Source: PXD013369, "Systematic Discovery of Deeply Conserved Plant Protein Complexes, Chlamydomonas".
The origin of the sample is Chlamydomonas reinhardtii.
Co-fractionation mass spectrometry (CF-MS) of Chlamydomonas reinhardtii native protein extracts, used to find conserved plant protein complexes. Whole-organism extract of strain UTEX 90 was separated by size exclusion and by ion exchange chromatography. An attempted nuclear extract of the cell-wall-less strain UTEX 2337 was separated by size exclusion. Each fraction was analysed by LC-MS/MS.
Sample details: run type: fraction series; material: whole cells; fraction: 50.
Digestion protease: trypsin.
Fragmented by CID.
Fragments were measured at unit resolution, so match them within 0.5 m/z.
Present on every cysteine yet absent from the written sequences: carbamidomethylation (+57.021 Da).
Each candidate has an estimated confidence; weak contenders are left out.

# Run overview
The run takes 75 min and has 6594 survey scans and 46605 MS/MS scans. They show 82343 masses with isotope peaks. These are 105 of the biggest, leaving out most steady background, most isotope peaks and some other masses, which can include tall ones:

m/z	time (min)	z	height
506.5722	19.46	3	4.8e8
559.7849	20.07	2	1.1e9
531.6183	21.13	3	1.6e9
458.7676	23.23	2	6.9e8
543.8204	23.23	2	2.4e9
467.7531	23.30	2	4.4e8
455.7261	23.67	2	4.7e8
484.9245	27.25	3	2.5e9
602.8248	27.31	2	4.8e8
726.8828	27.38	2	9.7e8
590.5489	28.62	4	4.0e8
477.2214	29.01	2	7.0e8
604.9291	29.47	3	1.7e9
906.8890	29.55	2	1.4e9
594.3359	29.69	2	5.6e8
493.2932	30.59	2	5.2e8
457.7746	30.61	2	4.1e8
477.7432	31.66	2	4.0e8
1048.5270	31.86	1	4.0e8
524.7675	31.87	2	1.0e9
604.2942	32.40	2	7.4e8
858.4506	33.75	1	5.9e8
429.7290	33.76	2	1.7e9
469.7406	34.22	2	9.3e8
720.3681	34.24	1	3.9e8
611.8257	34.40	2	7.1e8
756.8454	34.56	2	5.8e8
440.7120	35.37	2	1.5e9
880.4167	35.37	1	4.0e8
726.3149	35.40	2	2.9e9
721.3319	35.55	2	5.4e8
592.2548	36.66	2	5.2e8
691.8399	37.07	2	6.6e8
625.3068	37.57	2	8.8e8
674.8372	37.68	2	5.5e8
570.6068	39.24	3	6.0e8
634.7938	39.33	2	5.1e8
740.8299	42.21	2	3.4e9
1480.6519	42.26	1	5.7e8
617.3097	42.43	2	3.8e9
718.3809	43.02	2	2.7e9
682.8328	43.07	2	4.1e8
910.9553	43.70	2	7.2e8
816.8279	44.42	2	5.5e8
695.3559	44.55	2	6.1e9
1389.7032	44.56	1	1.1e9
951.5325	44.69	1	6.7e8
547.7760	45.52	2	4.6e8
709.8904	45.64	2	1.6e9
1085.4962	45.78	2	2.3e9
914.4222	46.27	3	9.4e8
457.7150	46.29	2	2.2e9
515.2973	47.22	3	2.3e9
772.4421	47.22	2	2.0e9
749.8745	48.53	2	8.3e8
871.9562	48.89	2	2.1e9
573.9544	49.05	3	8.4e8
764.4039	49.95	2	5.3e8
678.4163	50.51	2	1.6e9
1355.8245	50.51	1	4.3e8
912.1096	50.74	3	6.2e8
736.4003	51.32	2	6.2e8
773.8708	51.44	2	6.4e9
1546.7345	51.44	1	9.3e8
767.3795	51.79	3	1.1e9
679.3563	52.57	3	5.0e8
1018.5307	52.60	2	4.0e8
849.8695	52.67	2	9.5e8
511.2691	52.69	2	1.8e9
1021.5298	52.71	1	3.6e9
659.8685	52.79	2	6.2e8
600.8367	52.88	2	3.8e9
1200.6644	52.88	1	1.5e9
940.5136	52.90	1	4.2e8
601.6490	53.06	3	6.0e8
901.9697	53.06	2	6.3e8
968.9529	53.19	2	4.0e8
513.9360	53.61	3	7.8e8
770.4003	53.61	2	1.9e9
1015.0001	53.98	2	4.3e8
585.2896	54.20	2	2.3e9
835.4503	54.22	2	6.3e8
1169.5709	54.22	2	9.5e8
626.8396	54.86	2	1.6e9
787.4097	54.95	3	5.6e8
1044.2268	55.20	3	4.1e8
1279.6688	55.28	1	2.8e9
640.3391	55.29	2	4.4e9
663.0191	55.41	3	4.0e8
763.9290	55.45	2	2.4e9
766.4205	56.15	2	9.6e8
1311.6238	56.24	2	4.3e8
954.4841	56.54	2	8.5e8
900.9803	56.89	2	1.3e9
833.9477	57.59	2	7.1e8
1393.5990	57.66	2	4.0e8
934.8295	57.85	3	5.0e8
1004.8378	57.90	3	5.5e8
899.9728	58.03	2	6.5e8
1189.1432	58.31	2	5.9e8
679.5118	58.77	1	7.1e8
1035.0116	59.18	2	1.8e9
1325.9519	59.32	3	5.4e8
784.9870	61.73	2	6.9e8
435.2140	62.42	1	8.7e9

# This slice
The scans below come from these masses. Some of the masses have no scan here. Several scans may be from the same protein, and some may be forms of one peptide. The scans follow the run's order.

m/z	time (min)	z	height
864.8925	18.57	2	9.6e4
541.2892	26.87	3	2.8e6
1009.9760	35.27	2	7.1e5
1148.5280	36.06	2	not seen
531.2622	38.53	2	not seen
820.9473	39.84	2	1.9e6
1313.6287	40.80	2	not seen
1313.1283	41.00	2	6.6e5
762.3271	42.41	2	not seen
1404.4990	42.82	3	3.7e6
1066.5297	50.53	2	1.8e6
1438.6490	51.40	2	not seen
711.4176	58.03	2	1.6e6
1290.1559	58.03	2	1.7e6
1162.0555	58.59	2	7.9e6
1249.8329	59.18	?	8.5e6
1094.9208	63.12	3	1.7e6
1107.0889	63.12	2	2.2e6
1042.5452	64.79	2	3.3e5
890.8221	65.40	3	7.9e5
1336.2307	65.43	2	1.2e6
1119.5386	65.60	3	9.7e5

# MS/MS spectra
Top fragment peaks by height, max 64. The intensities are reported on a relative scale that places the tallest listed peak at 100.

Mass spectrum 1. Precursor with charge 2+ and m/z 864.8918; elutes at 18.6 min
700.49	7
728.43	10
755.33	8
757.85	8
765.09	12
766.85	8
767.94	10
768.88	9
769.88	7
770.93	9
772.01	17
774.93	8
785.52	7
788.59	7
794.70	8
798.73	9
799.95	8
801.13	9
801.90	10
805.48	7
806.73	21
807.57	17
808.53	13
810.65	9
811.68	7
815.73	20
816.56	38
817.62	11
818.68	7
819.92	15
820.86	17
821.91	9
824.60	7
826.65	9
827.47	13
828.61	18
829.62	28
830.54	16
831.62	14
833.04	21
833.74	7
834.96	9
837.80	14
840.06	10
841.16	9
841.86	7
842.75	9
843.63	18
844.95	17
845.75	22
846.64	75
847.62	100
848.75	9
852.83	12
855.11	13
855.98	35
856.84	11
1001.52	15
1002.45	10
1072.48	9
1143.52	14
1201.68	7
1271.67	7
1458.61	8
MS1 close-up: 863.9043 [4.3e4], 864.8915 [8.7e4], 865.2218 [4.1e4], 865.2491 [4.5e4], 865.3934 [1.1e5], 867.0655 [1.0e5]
Candidate peptides: {"AEEGAGAAAGGGGGVESEPR": "99%"}
Peak annotations:
y11: 1001.52
y12: 1072.48
y13: 1143.52
y15: 1271.67
y18(2+): 765.09
y19(2+): 829.62
b9: 728.43
b10: 785.52
p-H2O(2+): 855.98
y11 iso1: 1002.45

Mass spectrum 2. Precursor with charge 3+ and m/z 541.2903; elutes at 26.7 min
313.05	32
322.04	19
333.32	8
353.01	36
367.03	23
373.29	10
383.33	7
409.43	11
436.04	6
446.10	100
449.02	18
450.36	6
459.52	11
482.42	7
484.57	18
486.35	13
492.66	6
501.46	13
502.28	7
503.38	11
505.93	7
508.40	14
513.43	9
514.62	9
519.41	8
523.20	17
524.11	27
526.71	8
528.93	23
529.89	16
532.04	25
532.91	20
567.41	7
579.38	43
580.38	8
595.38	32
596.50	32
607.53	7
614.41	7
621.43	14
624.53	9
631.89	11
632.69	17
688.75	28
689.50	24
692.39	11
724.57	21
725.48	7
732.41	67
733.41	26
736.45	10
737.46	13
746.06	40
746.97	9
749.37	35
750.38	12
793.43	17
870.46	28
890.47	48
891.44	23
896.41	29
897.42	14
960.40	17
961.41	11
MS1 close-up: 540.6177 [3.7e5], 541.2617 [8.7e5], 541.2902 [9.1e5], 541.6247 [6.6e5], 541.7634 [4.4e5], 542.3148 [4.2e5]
Candidate peptides: {"NRPNLHPGDLVYAR": "99%"}
Peak annotations:
y3: 409.43
y4: 508.40
y5: 621.43
y6: 736.45
y7: 793.43
y8: 890.47
y8(2+): 446.10
y9(2+): 514.62
b4: 482.42
b5: 595.38
b6: 732.41
b9(2+): 501.46
b11(2+): 607.53
b12(2+): 688.75
b13(2+): 724.57
a5: 567.41
b6 iso1: 733.41
y8 iso1: 891.44

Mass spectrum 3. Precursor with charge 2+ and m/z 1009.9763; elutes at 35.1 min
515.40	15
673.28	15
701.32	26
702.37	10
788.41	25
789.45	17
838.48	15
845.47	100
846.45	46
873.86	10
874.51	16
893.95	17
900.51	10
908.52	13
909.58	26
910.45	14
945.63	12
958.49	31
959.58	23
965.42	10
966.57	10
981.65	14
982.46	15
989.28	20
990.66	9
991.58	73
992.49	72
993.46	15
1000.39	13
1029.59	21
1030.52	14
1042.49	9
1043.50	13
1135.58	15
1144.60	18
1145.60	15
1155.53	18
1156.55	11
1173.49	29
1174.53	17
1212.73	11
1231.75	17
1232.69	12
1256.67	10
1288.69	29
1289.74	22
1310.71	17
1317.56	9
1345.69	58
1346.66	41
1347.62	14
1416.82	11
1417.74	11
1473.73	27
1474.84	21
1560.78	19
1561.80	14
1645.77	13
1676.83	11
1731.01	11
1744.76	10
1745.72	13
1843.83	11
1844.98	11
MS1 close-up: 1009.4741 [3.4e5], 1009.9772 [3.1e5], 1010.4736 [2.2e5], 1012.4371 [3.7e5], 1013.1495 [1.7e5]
Candidate peptides: {"EAAADSGAGGSDALGSGEAAVVR selected as M+1": "99%"}
Peak annotations:
y7: 701.32
y8: 788.41
y9: 845.47
y10: 958.49
y11: 1029.59
y12: 1144.60
y13: 1231.75
y14: 1288.69
y15: 1345.69
y16: 1416.82
y17: 1473.73
y18: 1560.78
y19(2+): 838.48
y20(2+): 873.86
y21(2+): 909.58
b8: 673.28
b12: 989.28
b14: 1173.49
b16: 1317.56
b20: 1645.77
b21: 1744.76
b22: 1843.83
b13-H2O: 1042.49
b14-H2O: 1155.53
y5 or y11(2+): 515.40
p-H2O(2+): 1000.39
y7 iso1: 702.37
y9 iso1: 846.45
y10 iso1: 959.58
y11 iso1: 1030.52
y12 iso1: 1145.60
b14-H2O iso1: 1156.55
b14 iso1: 1174.53
y13 iso1: 1232.69
y14 iso1: 1289.74
y15 iso1: 1346.66
y16 iso1: 1417.74
y17 iso1: 1474.84
y18 iso1: 1561.80
b21 iso1: 1745.72
b22 iso1: 1844.98

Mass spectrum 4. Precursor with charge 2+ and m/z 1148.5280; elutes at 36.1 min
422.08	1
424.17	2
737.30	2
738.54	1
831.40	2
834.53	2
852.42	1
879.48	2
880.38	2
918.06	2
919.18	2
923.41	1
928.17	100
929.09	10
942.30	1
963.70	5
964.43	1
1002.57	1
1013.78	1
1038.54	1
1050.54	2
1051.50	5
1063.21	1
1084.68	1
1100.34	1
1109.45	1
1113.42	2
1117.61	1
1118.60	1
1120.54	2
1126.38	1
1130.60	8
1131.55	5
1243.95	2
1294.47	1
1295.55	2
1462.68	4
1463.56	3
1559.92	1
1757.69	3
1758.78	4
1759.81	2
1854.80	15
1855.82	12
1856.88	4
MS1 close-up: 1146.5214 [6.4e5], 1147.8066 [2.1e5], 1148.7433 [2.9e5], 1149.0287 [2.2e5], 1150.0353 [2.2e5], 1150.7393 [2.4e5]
Candidate peptides: {"GLVTAPPPTPAGQAGEDAEDCSR": "99%"}
Peak annotations:
y6: 737.30
y10: 1109.45
y14: 1462.68
y17: 1757.69
y18: 1854.80
y18(2+): 928.17
y19(2+): 963.70
b11: 1002.57
b19: 1759.81
y14 iso1: 1463.56
y17 iso1: 1758.78
y18 iso1: 1855.82

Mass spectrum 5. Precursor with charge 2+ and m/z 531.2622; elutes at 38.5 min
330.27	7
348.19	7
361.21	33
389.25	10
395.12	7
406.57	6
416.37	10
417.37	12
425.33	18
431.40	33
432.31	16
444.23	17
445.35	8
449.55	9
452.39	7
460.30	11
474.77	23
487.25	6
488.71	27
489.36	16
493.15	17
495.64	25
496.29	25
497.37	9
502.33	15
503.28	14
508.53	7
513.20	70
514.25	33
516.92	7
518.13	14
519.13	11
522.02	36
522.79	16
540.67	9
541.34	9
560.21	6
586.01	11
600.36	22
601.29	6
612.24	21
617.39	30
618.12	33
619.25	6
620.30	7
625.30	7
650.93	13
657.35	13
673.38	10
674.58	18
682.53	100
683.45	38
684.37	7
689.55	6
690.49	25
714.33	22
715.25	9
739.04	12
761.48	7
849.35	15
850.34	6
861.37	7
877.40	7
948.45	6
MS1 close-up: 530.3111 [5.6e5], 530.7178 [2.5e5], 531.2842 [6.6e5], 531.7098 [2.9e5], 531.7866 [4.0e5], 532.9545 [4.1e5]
Candidate peptides: {"EAFGGPAAWR": "99%"}
Peak annotations:
y2: 361.21
y5: 600.36
y6: 657.35
y7: 714.33
y8: 861.37
y8(2+): 431.40
b3: 348.19
b3-H2O: 330.27
b5-H2O: 444.23
b6-H2O: 541.34
b7-H2O: 612.24
p-H2O(2+): 522.02
y5 iso1: 601.29
y7 iso1: 715.25

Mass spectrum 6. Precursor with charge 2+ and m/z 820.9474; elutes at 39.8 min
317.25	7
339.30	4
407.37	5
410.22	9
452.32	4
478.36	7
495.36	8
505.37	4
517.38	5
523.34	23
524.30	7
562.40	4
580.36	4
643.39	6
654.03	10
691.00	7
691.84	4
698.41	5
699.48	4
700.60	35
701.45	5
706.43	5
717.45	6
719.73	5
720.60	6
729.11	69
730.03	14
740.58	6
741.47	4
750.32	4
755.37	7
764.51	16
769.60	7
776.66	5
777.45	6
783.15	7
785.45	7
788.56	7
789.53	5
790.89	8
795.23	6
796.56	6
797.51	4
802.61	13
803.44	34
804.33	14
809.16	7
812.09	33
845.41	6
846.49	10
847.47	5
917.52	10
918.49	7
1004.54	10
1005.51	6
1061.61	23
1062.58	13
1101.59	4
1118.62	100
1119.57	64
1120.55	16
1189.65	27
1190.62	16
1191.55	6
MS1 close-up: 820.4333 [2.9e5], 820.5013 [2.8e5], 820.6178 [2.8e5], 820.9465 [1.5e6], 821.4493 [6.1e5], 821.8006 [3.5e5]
Candidate peptides: {"LAGPLAGGSAEEATVAVK": "99%"}
Peak annotations:
y3: 317.25
y5: 517.38
y7: 717.45
y8: 846.49
y9: 917.52
y10: 1004.54
y11: 1061.61
y12: 1118.62
y13: 1189.65
y15(2+): 700.60
y16(2+): 729.11
y17(2+): 764.51
b4: 339.30
b5: 452.32
b6: 523.34
b7: 580.36
y12-NH3: 1101.59
b6-H2O: 505.37
b7-H2O: 562.40
b9-H2O: 706.43
b10-H2O: 777.45
a6: 495.36
p-H2O(2+): 812.09
b6 iso1: 524.30
y8 iso1: 847.47
y9 iso1: 918.49
y10 iso1: 1005.51
y11 iso1: 1062.58
y12 iso1: 1119.57
y13 iso1: 1190.62

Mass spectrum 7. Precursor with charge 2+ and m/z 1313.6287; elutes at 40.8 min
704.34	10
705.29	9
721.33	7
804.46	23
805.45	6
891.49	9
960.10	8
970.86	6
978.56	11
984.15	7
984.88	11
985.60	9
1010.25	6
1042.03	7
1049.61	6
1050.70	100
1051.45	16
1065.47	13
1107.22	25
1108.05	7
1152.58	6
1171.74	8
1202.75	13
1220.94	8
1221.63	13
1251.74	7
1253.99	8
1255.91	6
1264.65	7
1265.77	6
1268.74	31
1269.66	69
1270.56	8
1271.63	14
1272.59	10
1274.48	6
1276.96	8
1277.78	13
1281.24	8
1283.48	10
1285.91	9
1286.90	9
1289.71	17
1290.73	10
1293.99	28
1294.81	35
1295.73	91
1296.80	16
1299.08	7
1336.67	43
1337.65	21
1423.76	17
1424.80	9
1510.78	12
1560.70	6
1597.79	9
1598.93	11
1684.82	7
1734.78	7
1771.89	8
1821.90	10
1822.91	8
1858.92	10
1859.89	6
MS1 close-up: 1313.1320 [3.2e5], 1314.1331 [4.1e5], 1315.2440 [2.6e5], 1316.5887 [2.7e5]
Candidate peptides: {"IAVEIPGSSSSSSSPSSSSSPSSSSALR selected as M+1": "99%"}
Peak annotations:
y8: 804.46
y9: 891.49
y10: 978.56
y11: 1065.47
y12: 1152.58
y14: 1336.67
y15: 1423.76
y16: 1510.78
y17: 1597.79
y18: 1684.82
y19: 1771.89
y20: 1858.92
y23(2+): 1050.70
y24(2+): 1107.22
y25(2+): 1171.74
b13: 1202.75
b14: 1289.71
b17: 1560.70
b19: 1734.78
b20: 1821.90
b14-H2O: 1271.63
y8 iso1: 805.45
b14-H2O iso1: 1272.59
b14 iso1: 1290.73
y14 iso1: 1337.65
y15 iso1: 1424.80
b20 iso1: 1822.91
y20 iso1: 1859.89

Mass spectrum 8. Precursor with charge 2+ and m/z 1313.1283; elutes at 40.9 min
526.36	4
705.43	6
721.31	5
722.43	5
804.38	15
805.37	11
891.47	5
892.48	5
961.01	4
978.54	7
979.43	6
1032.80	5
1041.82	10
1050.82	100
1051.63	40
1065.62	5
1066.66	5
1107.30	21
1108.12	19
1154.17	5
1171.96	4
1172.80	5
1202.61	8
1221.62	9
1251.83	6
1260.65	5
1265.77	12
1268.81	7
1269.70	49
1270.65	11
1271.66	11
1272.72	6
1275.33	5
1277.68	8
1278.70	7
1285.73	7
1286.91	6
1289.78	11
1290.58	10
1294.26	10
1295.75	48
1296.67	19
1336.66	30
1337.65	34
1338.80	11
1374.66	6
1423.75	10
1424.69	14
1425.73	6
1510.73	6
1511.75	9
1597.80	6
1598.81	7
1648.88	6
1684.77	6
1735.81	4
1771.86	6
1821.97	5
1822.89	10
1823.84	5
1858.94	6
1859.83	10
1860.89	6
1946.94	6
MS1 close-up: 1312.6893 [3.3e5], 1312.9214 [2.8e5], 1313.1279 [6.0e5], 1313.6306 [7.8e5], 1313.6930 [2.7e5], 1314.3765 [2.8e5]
Candidate peptides: {"IAVEIPGSSSSSSSPSSSSSPSSSSALR": "99%"}
Peak annotations:
y8: 804.38
y9: 891.47
y10: 978.54
y11: 1065.62
y14: 1336.66
y15: 1423.75
y16: 1510.73
y17: 1597.80
y18: 1684.77
y19: 1771.86
y20: 1858.94
y23(2+): 1050.82
y24(2+): 1107.30
b5: 526.36
b13: 1202.61
b14: 1289.78
b20: 1821.97
b14-H2O: 1271.66
b14-H2O iso1: 1272.72
b14 iso1: 1290.58
y17 iso1: 1598.81

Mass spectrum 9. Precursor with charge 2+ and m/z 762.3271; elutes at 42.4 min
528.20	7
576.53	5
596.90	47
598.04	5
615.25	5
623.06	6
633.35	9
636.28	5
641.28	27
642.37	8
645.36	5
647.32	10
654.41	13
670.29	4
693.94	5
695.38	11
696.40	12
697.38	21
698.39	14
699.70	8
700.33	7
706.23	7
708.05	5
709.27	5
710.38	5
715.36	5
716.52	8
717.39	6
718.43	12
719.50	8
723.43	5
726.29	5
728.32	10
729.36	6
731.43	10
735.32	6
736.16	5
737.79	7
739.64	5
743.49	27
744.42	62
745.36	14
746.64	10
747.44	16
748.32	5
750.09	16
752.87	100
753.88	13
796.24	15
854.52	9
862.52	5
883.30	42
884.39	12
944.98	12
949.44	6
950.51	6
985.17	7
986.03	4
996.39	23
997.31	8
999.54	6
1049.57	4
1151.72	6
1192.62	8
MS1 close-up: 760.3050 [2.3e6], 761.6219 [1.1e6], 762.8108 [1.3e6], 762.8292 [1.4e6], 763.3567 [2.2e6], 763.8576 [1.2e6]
Candidate peptides: {"DTDPVLSCMDSAGR": "90%"}
Peak annotations:
y6: 636.28
y7: 796.24
y8: 883.30
y9: 996.39
y11: 1192.62
y11(2+): 596.90
y12(2+): 654.41
b5: 528.20
b6: 641.28
b7: 728.32
a7: 700.33
p-H2O(2+): 752.87
b6 iso1: 642.37
y8 iso1: 884.39
y9 iso1: 997.31

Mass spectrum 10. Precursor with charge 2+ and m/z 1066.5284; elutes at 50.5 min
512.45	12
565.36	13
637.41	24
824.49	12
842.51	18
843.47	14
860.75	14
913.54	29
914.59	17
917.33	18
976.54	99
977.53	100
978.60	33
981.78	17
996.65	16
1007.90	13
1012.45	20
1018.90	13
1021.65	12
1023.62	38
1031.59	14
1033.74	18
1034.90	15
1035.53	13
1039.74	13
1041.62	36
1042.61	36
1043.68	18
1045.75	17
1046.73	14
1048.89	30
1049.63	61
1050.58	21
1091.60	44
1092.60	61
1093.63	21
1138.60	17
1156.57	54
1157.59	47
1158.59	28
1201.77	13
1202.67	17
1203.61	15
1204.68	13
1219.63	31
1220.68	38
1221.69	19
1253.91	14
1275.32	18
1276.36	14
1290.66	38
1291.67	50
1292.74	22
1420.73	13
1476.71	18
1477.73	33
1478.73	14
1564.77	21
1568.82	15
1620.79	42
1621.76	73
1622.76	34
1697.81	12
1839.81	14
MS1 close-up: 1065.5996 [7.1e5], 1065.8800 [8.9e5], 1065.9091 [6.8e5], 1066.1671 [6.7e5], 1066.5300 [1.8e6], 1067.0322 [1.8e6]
Candidate peptides: {"VAELVGSGEAQDPGSAVEAAFK": "99%"}
Peak annotations:
y5: 565.36
y10: 976.54
y11: 1091.60
y12: 1219.63
y13: 1290.66
y15: 1476.71
y17: 1620.79
y20(2+): 981.78
b5: 512.45
b9: 842.51
b10: 913.54
b11: 1041.62
b12: 1156.57
y12-NH3: 1202.67
b9-H2O: 824.49
b11-H2O: 1023.62
b12-H2O: 1138.60
b10 iso1: 914.59
b12 iso1: 1157.59
y12-NH3 iso1: 1203.61

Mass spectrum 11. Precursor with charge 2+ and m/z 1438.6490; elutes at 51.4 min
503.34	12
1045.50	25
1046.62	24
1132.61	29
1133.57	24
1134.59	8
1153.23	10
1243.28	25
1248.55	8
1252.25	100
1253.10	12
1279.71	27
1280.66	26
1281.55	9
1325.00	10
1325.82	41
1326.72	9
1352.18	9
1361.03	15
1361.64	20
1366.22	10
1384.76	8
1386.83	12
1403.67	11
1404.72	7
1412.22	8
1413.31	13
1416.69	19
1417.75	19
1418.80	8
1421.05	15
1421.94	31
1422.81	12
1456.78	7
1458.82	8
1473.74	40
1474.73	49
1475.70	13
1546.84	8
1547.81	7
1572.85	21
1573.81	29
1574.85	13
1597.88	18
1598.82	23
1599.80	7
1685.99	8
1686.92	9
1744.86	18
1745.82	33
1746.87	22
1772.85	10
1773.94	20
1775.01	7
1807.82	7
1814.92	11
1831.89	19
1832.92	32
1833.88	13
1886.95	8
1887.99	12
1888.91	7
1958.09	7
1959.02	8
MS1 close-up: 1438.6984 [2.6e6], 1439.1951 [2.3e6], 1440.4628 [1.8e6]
Candidate peptides: no peptide assigned

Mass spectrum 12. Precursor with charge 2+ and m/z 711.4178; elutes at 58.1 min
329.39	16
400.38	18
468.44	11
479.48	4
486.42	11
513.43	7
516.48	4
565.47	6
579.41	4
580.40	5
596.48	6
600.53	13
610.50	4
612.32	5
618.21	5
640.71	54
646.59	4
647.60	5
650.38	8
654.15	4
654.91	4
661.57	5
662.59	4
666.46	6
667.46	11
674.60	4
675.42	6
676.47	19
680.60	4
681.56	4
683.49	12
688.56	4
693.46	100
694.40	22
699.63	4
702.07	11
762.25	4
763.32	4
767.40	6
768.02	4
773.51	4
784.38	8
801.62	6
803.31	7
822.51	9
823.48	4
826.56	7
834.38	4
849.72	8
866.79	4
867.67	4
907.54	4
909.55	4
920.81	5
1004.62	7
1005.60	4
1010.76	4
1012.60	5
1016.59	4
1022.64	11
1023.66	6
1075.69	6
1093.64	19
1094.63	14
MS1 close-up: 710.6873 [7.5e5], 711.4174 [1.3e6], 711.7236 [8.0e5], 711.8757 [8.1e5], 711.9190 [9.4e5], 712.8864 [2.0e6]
Candidate peptides: {"AAPGLWLLSLAPGR": "99%"}
Peak annotations:
y3: 329.39
y4: 400.38
y5: 513.43
y6: 600.53
y8: 826.56
y9: 1012.60
y12(2+): 640.71
b6: 596.48
b8: 822.51
b9: 909.55
b10: 1022.64
b11: 1093.64
b10-H2O: 1004.62
b11-H2O: 1075.69
b8 iso1: 823.48
b10-H2O iso1: 1005.60
b10 iso1: 1023.66
b11 iso1: 1094.63

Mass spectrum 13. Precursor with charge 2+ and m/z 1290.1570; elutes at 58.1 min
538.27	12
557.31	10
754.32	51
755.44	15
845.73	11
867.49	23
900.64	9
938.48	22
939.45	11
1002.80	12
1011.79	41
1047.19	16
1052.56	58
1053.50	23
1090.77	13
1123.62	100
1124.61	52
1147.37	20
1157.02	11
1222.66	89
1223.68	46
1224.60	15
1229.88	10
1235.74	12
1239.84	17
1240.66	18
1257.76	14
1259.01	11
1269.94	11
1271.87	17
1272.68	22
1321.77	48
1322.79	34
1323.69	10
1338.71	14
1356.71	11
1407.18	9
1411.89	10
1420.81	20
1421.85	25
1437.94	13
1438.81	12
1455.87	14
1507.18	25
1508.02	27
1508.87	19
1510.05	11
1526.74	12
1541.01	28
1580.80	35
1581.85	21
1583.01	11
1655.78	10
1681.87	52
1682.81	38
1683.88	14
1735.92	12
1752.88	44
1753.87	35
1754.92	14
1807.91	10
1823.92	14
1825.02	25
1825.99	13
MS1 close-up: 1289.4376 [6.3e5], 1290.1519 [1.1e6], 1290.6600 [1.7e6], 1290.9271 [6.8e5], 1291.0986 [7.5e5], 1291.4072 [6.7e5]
Candidate peptides: {"VWLSAPTAATCVVVANAISESEFR selected as M+1": "99%"}
Peak annotations:
y4: 538.27
y6: 754.32
y7: 867.49
y8: 938.48
y9: 1052.56
y10: 1123.62
y11: 1222.66
y12: 1321.77
y13: 1420.81
y14: 1580.80
y15: 1681.87
y16: 1752.88
y17: 1823.92
y19(2+): 1011.79
y20(2+): 1047.19
y21(2+): 1090.77
y22(2+): 1147.37
b5: 557.31
b7: 755.44
b12: 1257.76
b13: 1356.71
b14: 1455.87
b15: 1526.74
b18: 1825.02
y16-NH3: 1735.92
b13-H2O: 1338.71
b18-NH3: 1807.91
y8 iso1: 939.45
y9 iso1: 1053.50
y10 iso1: 1124.61
y11 iso1: 1223.68
y12 iso1: 1322.79
y14 iso1: 1581.85
y15 iso1: 1682.81
y16 iso1: 1753.87
b18 iso1: 1825.99

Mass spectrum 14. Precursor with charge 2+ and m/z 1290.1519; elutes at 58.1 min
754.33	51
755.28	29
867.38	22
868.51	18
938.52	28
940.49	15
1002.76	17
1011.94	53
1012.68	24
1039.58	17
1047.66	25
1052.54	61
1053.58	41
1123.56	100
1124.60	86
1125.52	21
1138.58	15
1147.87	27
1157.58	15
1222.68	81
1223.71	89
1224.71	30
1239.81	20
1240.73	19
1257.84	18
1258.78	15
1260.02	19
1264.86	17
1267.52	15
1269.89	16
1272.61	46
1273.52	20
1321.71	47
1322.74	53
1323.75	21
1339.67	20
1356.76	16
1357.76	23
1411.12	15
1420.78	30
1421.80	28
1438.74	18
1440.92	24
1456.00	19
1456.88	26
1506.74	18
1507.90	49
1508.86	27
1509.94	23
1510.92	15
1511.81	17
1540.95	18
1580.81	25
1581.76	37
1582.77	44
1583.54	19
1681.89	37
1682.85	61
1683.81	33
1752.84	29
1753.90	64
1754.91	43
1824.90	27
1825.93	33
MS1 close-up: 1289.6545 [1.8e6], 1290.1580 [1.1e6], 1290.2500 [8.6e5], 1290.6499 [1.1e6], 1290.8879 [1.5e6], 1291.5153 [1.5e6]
Candidate peptides: {"VWLSAPTAATCVVVAN[+0.9840]AISESEFR": "65%", "VWLSAPTAATCVVVANAISESEFR selected as M+1": "25%"}
A deamidated peptide is hard to tell from a heavier isotope of the unmodified one.
Peak annotations (best match):
y6: 754.33
y7: 867.38
y8: 938.52
y9: 1053.58
y10: 1124.60
y11: 1223.71
y12: 1322.74
y13: 1421.80
y14: 1581.76
y15: 1682.85
y16: 1753.90
y17: 1824.90
y19(2+): 1011.94
y20(2+): 1047.66
y22(2+): 1147.87
b13: 1356.76
b18: 1825.93
y6 iso1: 755.28
y10 iso1: 1125.52
y11 iso1: 1224.71
y12 iso1: 1323.75
y14 iso1: 1582.77
y15 iso1: 1683.81
y16 iso1: 1754.91

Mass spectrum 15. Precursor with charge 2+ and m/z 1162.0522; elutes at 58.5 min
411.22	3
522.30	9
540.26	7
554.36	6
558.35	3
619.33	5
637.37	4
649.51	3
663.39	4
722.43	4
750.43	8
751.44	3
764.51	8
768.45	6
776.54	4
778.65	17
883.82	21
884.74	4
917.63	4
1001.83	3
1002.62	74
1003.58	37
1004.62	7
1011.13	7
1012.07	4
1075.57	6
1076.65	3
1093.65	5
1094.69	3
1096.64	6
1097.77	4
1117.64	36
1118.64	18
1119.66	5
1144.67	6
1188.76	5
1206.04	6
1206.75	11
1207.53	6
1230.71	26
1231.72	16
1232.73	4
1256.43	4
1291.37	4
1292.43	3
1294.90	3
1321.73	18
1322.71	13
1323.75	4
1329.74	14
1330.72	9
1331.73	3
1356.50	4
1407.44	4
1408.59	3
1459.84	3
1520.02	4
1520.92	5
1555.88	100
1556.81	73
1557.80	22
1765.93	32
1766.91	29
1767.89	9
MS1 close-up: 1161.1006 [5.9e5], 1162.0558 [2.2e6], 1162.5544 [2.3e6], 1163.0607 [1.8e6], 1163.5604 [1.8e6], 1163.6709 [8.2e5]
Candidate peptides: {"EPDSEPLPEVLDPEIEDMIR": "90%"}
Peak annotations:
y5: 663.39
y6: 776.54
y8: 1002.62
y9: 1117.64
y10: 1230.71
y11: 1329.74
y13: 1555.88
y13(2+): 778.65
y15: 1765.93
y15(2+): 883.82
b5: 558.35
b7: 768.45
b10: 1093.65
b11: 1206.75
b12: 1321.73
b4-H2O: 411.22
b5-H2O: 540.26
b6-H2O: 637.37
b7-H2O: 750.43
b10-H2O: 1075.57
b11-H2O: 1188.76
y8 iso1: 1003.58
b10-H2O iso1: 1076.65
b10 iso1: 1094.69
y9 iso1: 1118.64
y10 iso1: 1231.72
b12 iso1: 1322.71
y11 iso1: 1330.72
y13 iso1: 1556.81
y15 iso1: 1766.91

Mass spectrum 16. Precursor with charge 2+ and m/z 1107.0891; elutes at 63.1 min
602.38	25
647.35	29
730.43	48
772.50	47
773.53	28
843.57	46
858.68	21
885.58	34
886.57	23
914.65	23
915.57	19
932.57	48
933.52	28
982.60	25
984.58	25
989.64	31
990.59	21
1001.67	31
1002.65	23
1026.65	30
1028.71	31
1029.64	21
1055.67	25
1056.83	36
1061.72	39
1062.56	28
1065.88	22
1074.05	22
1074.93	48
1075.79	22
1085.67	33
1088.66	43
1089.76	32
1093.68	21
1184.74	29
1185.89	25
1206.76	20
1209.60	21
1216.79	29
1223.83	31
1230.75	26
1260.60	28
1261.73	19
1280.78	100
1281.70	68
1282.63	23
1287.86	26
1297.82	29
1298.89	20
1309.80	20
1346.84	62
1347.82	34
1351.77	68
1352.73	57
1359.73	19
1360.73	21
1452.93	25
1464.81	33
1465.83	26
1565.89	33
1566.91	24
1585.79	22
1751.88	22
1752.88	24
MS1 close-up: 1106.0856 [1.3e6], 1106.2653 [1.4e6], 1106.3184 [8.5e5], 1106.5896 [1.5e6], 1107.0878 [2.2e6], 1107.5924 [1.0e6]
Candidate peptides: {"LADDTAGGDVLQAVLGLAGAVER selected as M+2": "70%", "something unlisted": "30%"}
Peak annotations:
y6: 602.38
y8: 772.50
y9: 885.58
y10: 984.58
y11: 1055.67
b11: 1028.71
b13-H2O: 1209.60
b14-NH3: 1309.80
y8 iso1: 773.53
y9 iso1: 886.57
b11 iso1: 1029.64

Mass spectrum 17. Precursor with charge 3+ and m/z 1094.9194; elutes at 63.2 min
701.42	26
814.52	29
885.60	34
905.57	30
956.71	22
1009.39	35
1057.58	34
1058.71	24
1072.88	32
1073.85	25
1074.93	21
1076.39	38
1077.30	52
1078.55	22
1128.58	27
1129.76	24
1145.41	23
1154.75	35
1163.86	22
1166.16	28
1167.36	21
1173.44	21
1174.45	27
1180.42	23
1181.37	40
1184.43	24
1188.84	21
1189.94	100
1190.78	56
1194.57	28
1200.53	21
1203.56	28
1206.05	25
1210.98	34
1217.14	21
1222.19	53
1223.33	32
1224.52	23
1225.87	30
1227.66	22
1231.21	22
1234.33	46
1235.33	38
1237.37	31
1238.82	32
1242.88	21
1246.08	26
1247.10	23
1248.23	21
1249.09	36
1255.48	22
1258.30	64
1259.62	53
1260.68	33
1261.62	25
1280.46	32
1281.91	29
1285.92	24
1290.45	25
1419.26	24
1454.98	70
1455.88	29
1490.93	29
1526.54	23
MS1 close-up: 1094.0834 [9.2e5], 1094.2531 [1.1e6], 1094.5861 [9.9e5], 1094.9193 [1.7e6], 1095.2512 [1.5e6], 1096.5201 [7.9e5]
Candidate peptides: {"LLLAPNPADPQEPPCLLEALATAALQQAAAGR selected as M+2": "90%"}
Peak annotations:
y7: 701.42
y8: 814.52
y9: 885.60
y10: 956.71
y11: 1057.58
y12: 1128.58
y21(2+): 1076.39
y23(2+): 1188.84
y24(2+): 1246.08
b9: 905.57
b12: 1259.62
b20(2+): 1077.30
b24(2+): 1234.33
b23-H2O(2+): 1189.94
y25(2+) or b25-H2O(2+): 1281.91
y11 iso1: 1058.71
y12 iso1: 1129.76
b12 iso1: 1260.68

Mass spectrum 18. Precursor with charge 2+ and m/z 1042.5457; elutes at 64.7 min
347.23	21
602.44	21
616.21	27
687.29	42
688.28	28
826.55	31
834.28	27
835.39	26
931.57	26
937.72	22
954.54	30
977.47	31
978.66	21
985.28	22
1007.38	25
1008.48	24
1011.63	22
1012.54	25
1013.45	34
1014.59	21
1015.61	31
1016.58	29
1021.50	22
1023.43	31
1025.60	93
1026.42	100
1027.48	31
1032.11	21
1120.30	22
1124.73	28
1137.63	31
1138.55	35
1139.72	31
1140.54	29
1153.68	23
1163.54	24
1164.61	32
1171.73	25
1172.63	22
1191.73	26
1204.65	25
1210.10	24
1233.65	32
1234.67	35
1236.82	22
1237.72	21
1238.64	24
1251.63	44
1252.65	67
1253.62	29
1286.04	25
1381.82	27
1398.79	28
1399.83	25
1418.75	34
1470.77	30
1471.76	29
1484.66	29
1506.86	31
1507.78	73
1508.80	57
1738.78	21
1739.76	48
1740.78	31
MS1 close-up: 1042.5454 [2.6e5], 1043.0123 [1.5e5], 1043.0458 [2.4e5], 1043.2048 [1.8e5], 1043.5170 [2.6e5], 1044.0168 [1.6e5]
Candidate peptides: unidentified

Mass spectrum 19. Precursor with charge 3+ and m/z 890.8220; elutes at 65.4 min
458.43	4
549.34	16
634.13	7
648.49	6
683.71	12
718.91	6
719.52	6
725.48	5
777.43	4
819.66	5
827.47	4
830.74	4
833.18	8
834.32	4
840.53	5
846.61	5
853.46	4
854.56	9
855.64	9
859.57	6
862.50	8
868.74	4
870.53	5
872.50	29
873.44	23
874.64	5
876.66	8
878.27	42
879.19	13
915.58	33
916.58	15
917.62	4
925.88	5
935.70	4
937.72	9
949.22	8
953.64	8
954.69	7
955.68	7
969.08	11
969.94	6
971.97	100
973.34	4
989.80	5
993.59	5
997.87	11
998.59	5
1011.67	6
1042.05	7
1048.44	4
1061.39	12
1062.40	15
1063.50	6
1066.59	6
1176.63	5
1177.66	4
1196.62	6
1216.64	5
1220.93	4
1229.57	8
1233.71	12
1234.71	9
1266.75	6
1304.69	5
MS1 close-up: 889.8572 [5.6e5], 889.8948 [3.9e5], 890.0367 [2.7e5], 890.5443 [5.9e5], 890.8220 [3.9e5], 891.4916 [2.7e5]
Candidate peptides: {"VLGSSDPLALLAEVAGNFPGLVSSLSR selected as M+1": "90%"}
Peak annotations:
y5: 549.34
y6: 648.49
y9: 915.58
y11: 1176.63
y12: 1233.71
y13: 1304.69
b9: 840.53
b10: 953.64
b11: 1066.59
b13: 1266.75
b14(2+): 683.71
b15(2+): 718.91
b18(2+): 878.27
b21(2+): 1011.67
b22(2+): 1061.39
y12-NH3: 1216.64
y9 iso1: 916.58
y11 iso1: 1177.66
y12 iso1: 1234.71

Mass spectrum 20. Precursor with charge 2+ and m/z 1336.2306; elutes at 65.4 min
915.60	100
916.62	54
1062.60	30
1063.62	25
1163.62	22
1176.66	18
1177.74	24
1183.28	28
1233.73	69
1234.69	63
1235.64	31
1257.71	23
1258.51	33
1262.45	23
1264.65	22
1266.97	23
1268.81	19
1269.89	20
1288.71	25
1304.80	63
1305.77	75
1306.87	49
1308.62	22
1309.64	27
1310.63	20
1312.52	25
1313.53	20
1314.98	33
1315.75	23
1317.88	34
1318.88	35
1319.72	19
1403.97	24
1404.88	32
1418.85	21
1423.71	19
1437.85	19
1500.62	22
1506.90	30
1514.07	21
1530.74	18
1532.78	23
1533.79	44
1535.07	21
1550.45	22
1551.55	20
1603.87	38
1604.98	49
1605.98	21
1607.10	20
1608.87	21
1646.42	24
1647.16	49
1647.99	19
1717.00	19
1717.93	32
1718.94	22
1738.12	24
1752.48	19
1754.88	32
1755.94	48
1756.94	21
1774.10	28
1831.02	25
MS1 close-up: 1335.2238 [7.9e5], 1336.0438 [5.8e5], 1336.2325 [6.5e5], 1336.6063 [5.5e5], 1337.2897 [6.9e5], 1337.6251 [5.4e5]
Candidate peptides: {"VLGSSDPLALLAEVAGN[+0.9840]FPGLVSSLSR selected as M+1": "75%", "VLGSSDPLALLAEVAGNFPGLVSSLSR selected as M+2": "15%"}
A deamidated peptide is hard to tell from a heavier isotope of the unmodified one.
Peak annotations (best match):
y9: 915.60
y10: 1062.60
y11: 1177.74
y12: 1234.69
y13: 1305.77
y14: 1404.88
y15: 1533.79
y16: 1604.98
y17: 1717.93
y18: 1831.02
b17: 1608.87
b18: 1755.94
y13-NH3: 1288.71
b15-H2O: 1418.85
y9 iso1: 916.62
y10 iso1: 1063.62
y12 iso1: 1235.64
y13 iso1: 1306.87
y16 iso1: 1605.98
y17 iso1: 1718.94
b18 iso1: 1756.94

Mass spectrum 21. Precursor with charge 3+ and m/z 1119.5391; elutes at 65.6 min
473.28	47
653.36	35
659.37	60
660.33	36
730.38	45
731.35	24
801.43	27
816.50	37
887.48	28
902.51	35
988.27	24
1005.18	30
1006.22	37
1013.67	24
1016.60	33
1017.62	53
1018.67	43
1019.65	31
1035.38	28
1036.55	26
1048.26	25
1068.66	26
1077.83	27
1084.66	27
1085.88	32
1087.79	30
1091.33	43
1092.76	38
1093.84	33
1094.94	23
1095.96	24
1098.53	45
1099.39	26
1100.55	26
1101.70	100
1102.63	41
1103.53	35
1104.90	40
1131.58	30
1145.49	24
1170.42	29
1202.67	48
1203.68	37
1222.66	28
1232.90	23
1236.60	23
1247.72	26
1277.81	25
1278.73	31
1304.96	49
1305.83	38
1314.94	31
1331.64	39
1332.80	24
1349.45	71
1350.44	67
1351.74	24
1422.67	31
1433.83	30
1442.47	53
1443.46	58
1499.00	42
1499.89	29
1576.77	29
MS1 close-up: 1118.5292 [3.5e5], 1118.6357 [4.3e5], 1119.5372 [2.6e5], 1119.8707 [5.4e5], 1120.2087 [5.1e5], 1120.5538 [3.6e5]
Candidate peptides: {"SAADALTMLQEGSGYAAEVGMALTDTAAWLQGR selected as M+1": "90%"}
Peak annotations:
y4: 473.28
y5: 659.37
y6: 730.38
y7: 801.43
y8: 902.51
y9: 1017.62
y13: 1433.83
y21(2+): 1084.66
b11: 1131.58
b28(2+): 1349.45
b29(2+): 1442.47
b30(2+): 1499.00
b24(2+) or b12-H2O: 1170.42
y6 iso1: 731.35
y9 iso1: 1018.67

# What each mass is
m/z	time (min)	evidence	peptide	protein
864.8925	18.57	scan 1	AEEGAGAAAGGGGGVESEPR	UDP-glucose:glycoprotein glucosyltransferase (A0A2K3DRT8)
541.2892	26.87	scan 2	NRPNLHPGDLVYAR	Ribosomal RNA-processing protein 40 (A8I6W9)
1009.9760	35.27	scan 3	EAAADSGAGGSDALGSGEAAVVR selected as M+1	UDP-glucose:glycoprotein glucosyltransferase (A0A2K3DRT8)
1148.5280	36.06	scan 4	GLVTAPPPTPAGQAGEDAEDCSR	UDP-glucose:glycoprotein glucosyltransferase (A0A2K3DRT8)
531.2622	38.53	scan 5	EAFGGPAAWR	UDP-glucose:glycoprotein glucosyltransferase (A0A2K3DRT8)
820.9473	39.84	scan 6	LAGPLAGGSAEEATVAVK	UDP-glucose:glycoprotein glucosyltransferase (A0A2K3DRT8)
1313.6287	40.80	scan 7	IAVEIPGSSSSSSSPSSSSSPSSSSALR selected as M+1	UDP-glucose:glycoprotein glucosyltransferase (A0A2K3DRT8)
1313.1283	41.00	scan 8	IAVEIPGSSSSSSSPSSSSSPSSSSALR	UDP-glucose:glycoprotein glucosyltransferase (A0A2K3DRT8)
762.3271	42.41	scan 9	DTDPVLSCMDSAGR	Ribosomal RNA-processing protein 40 (A8I6W9)
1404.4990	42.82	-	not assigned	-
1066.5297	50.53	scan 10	VAELVGSGEAQDPGSAVEAAFK	UDP-glucose:glycoprotein glucosyltransferase (A0A2K3DRT8)
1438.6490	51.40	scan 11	not assigned	-
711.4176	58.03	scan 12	AAPGLWLLSLAPGR	UDP-glucose:glycoprotein glucosyltransferase (A0A2K3DRT8)
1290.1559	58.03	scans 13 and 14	VWLSAPTAATCVVVANAISESEFR selected as M+1	Ribosomal RNA-processing protein 40 (A8I6W9)
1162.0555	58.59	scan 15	EPDSEPLPEVLDPEIEDMIR	GMP phosphodiesterase delta subunit domain-containing protein (A8JFW5)
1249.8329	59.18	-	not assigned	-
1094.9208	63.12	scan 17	LLLAPNPADPQEPPCLLEALATAALQQAAAGR selected as M+2	UDP-glucose:glycoprotein glucosyltransferase (A0A2K3DRT8)
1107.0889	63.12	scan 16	LADDTAGGDVLQAVLGLAGAVER selected as M+2 (uncertain)	UDP-glucose:glycoprotein glucosyltransferase (A0A2K3DRT8), if the peptide is right
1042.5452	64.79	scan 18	not assigned	-
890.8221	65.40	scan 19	VLGSSDPLALLAEVAGNFPGLVSSLSR selected as M+1	UDP-glucose:glycoprotein glucosyltransferase (A0A2K3DRT8)
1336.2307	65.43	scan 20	VLGSSDPLALLAEVAGN[+0.9840]FPGLVSSLSR selected as M+1 (uncertain)	UDP-glucose:glycoprotein glucosyltransferase (A0A2K3DRT8)
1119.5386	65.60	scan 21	SAADALTMLQEGSGYAAEVGMALTDTAAWLQGR selected as M+1	UDP-glucose:glycoprotein glucosyltransferase (A0A2K3DRT8)

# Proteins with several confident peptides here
- Scans 1, 3, 4, 5, 6, 7, 8, 10, 12, 17, 19, 20 and 21: 11 peptides of UDP-glucose:glycoprotein glucosyltransferase (CHLRE_05g233303v5, A0A2K3DRT8). These scans cover residues 279-301, 356-382, 505-524, 656-665, 670-691, 714-769, 989-1020, 1043-1060, 1266-1293 and 1441-1454 of its 1852 residues. Scan 16 may belong here too.
- Scans 2, 9, 13 and 14: 3 peptides of Ribosomal RNA-processing protein 40 (CHLRE_07g319900v5, A8I6W9). These scans cover residues 107-120, 127-140 and 191-214 of its 231 residues.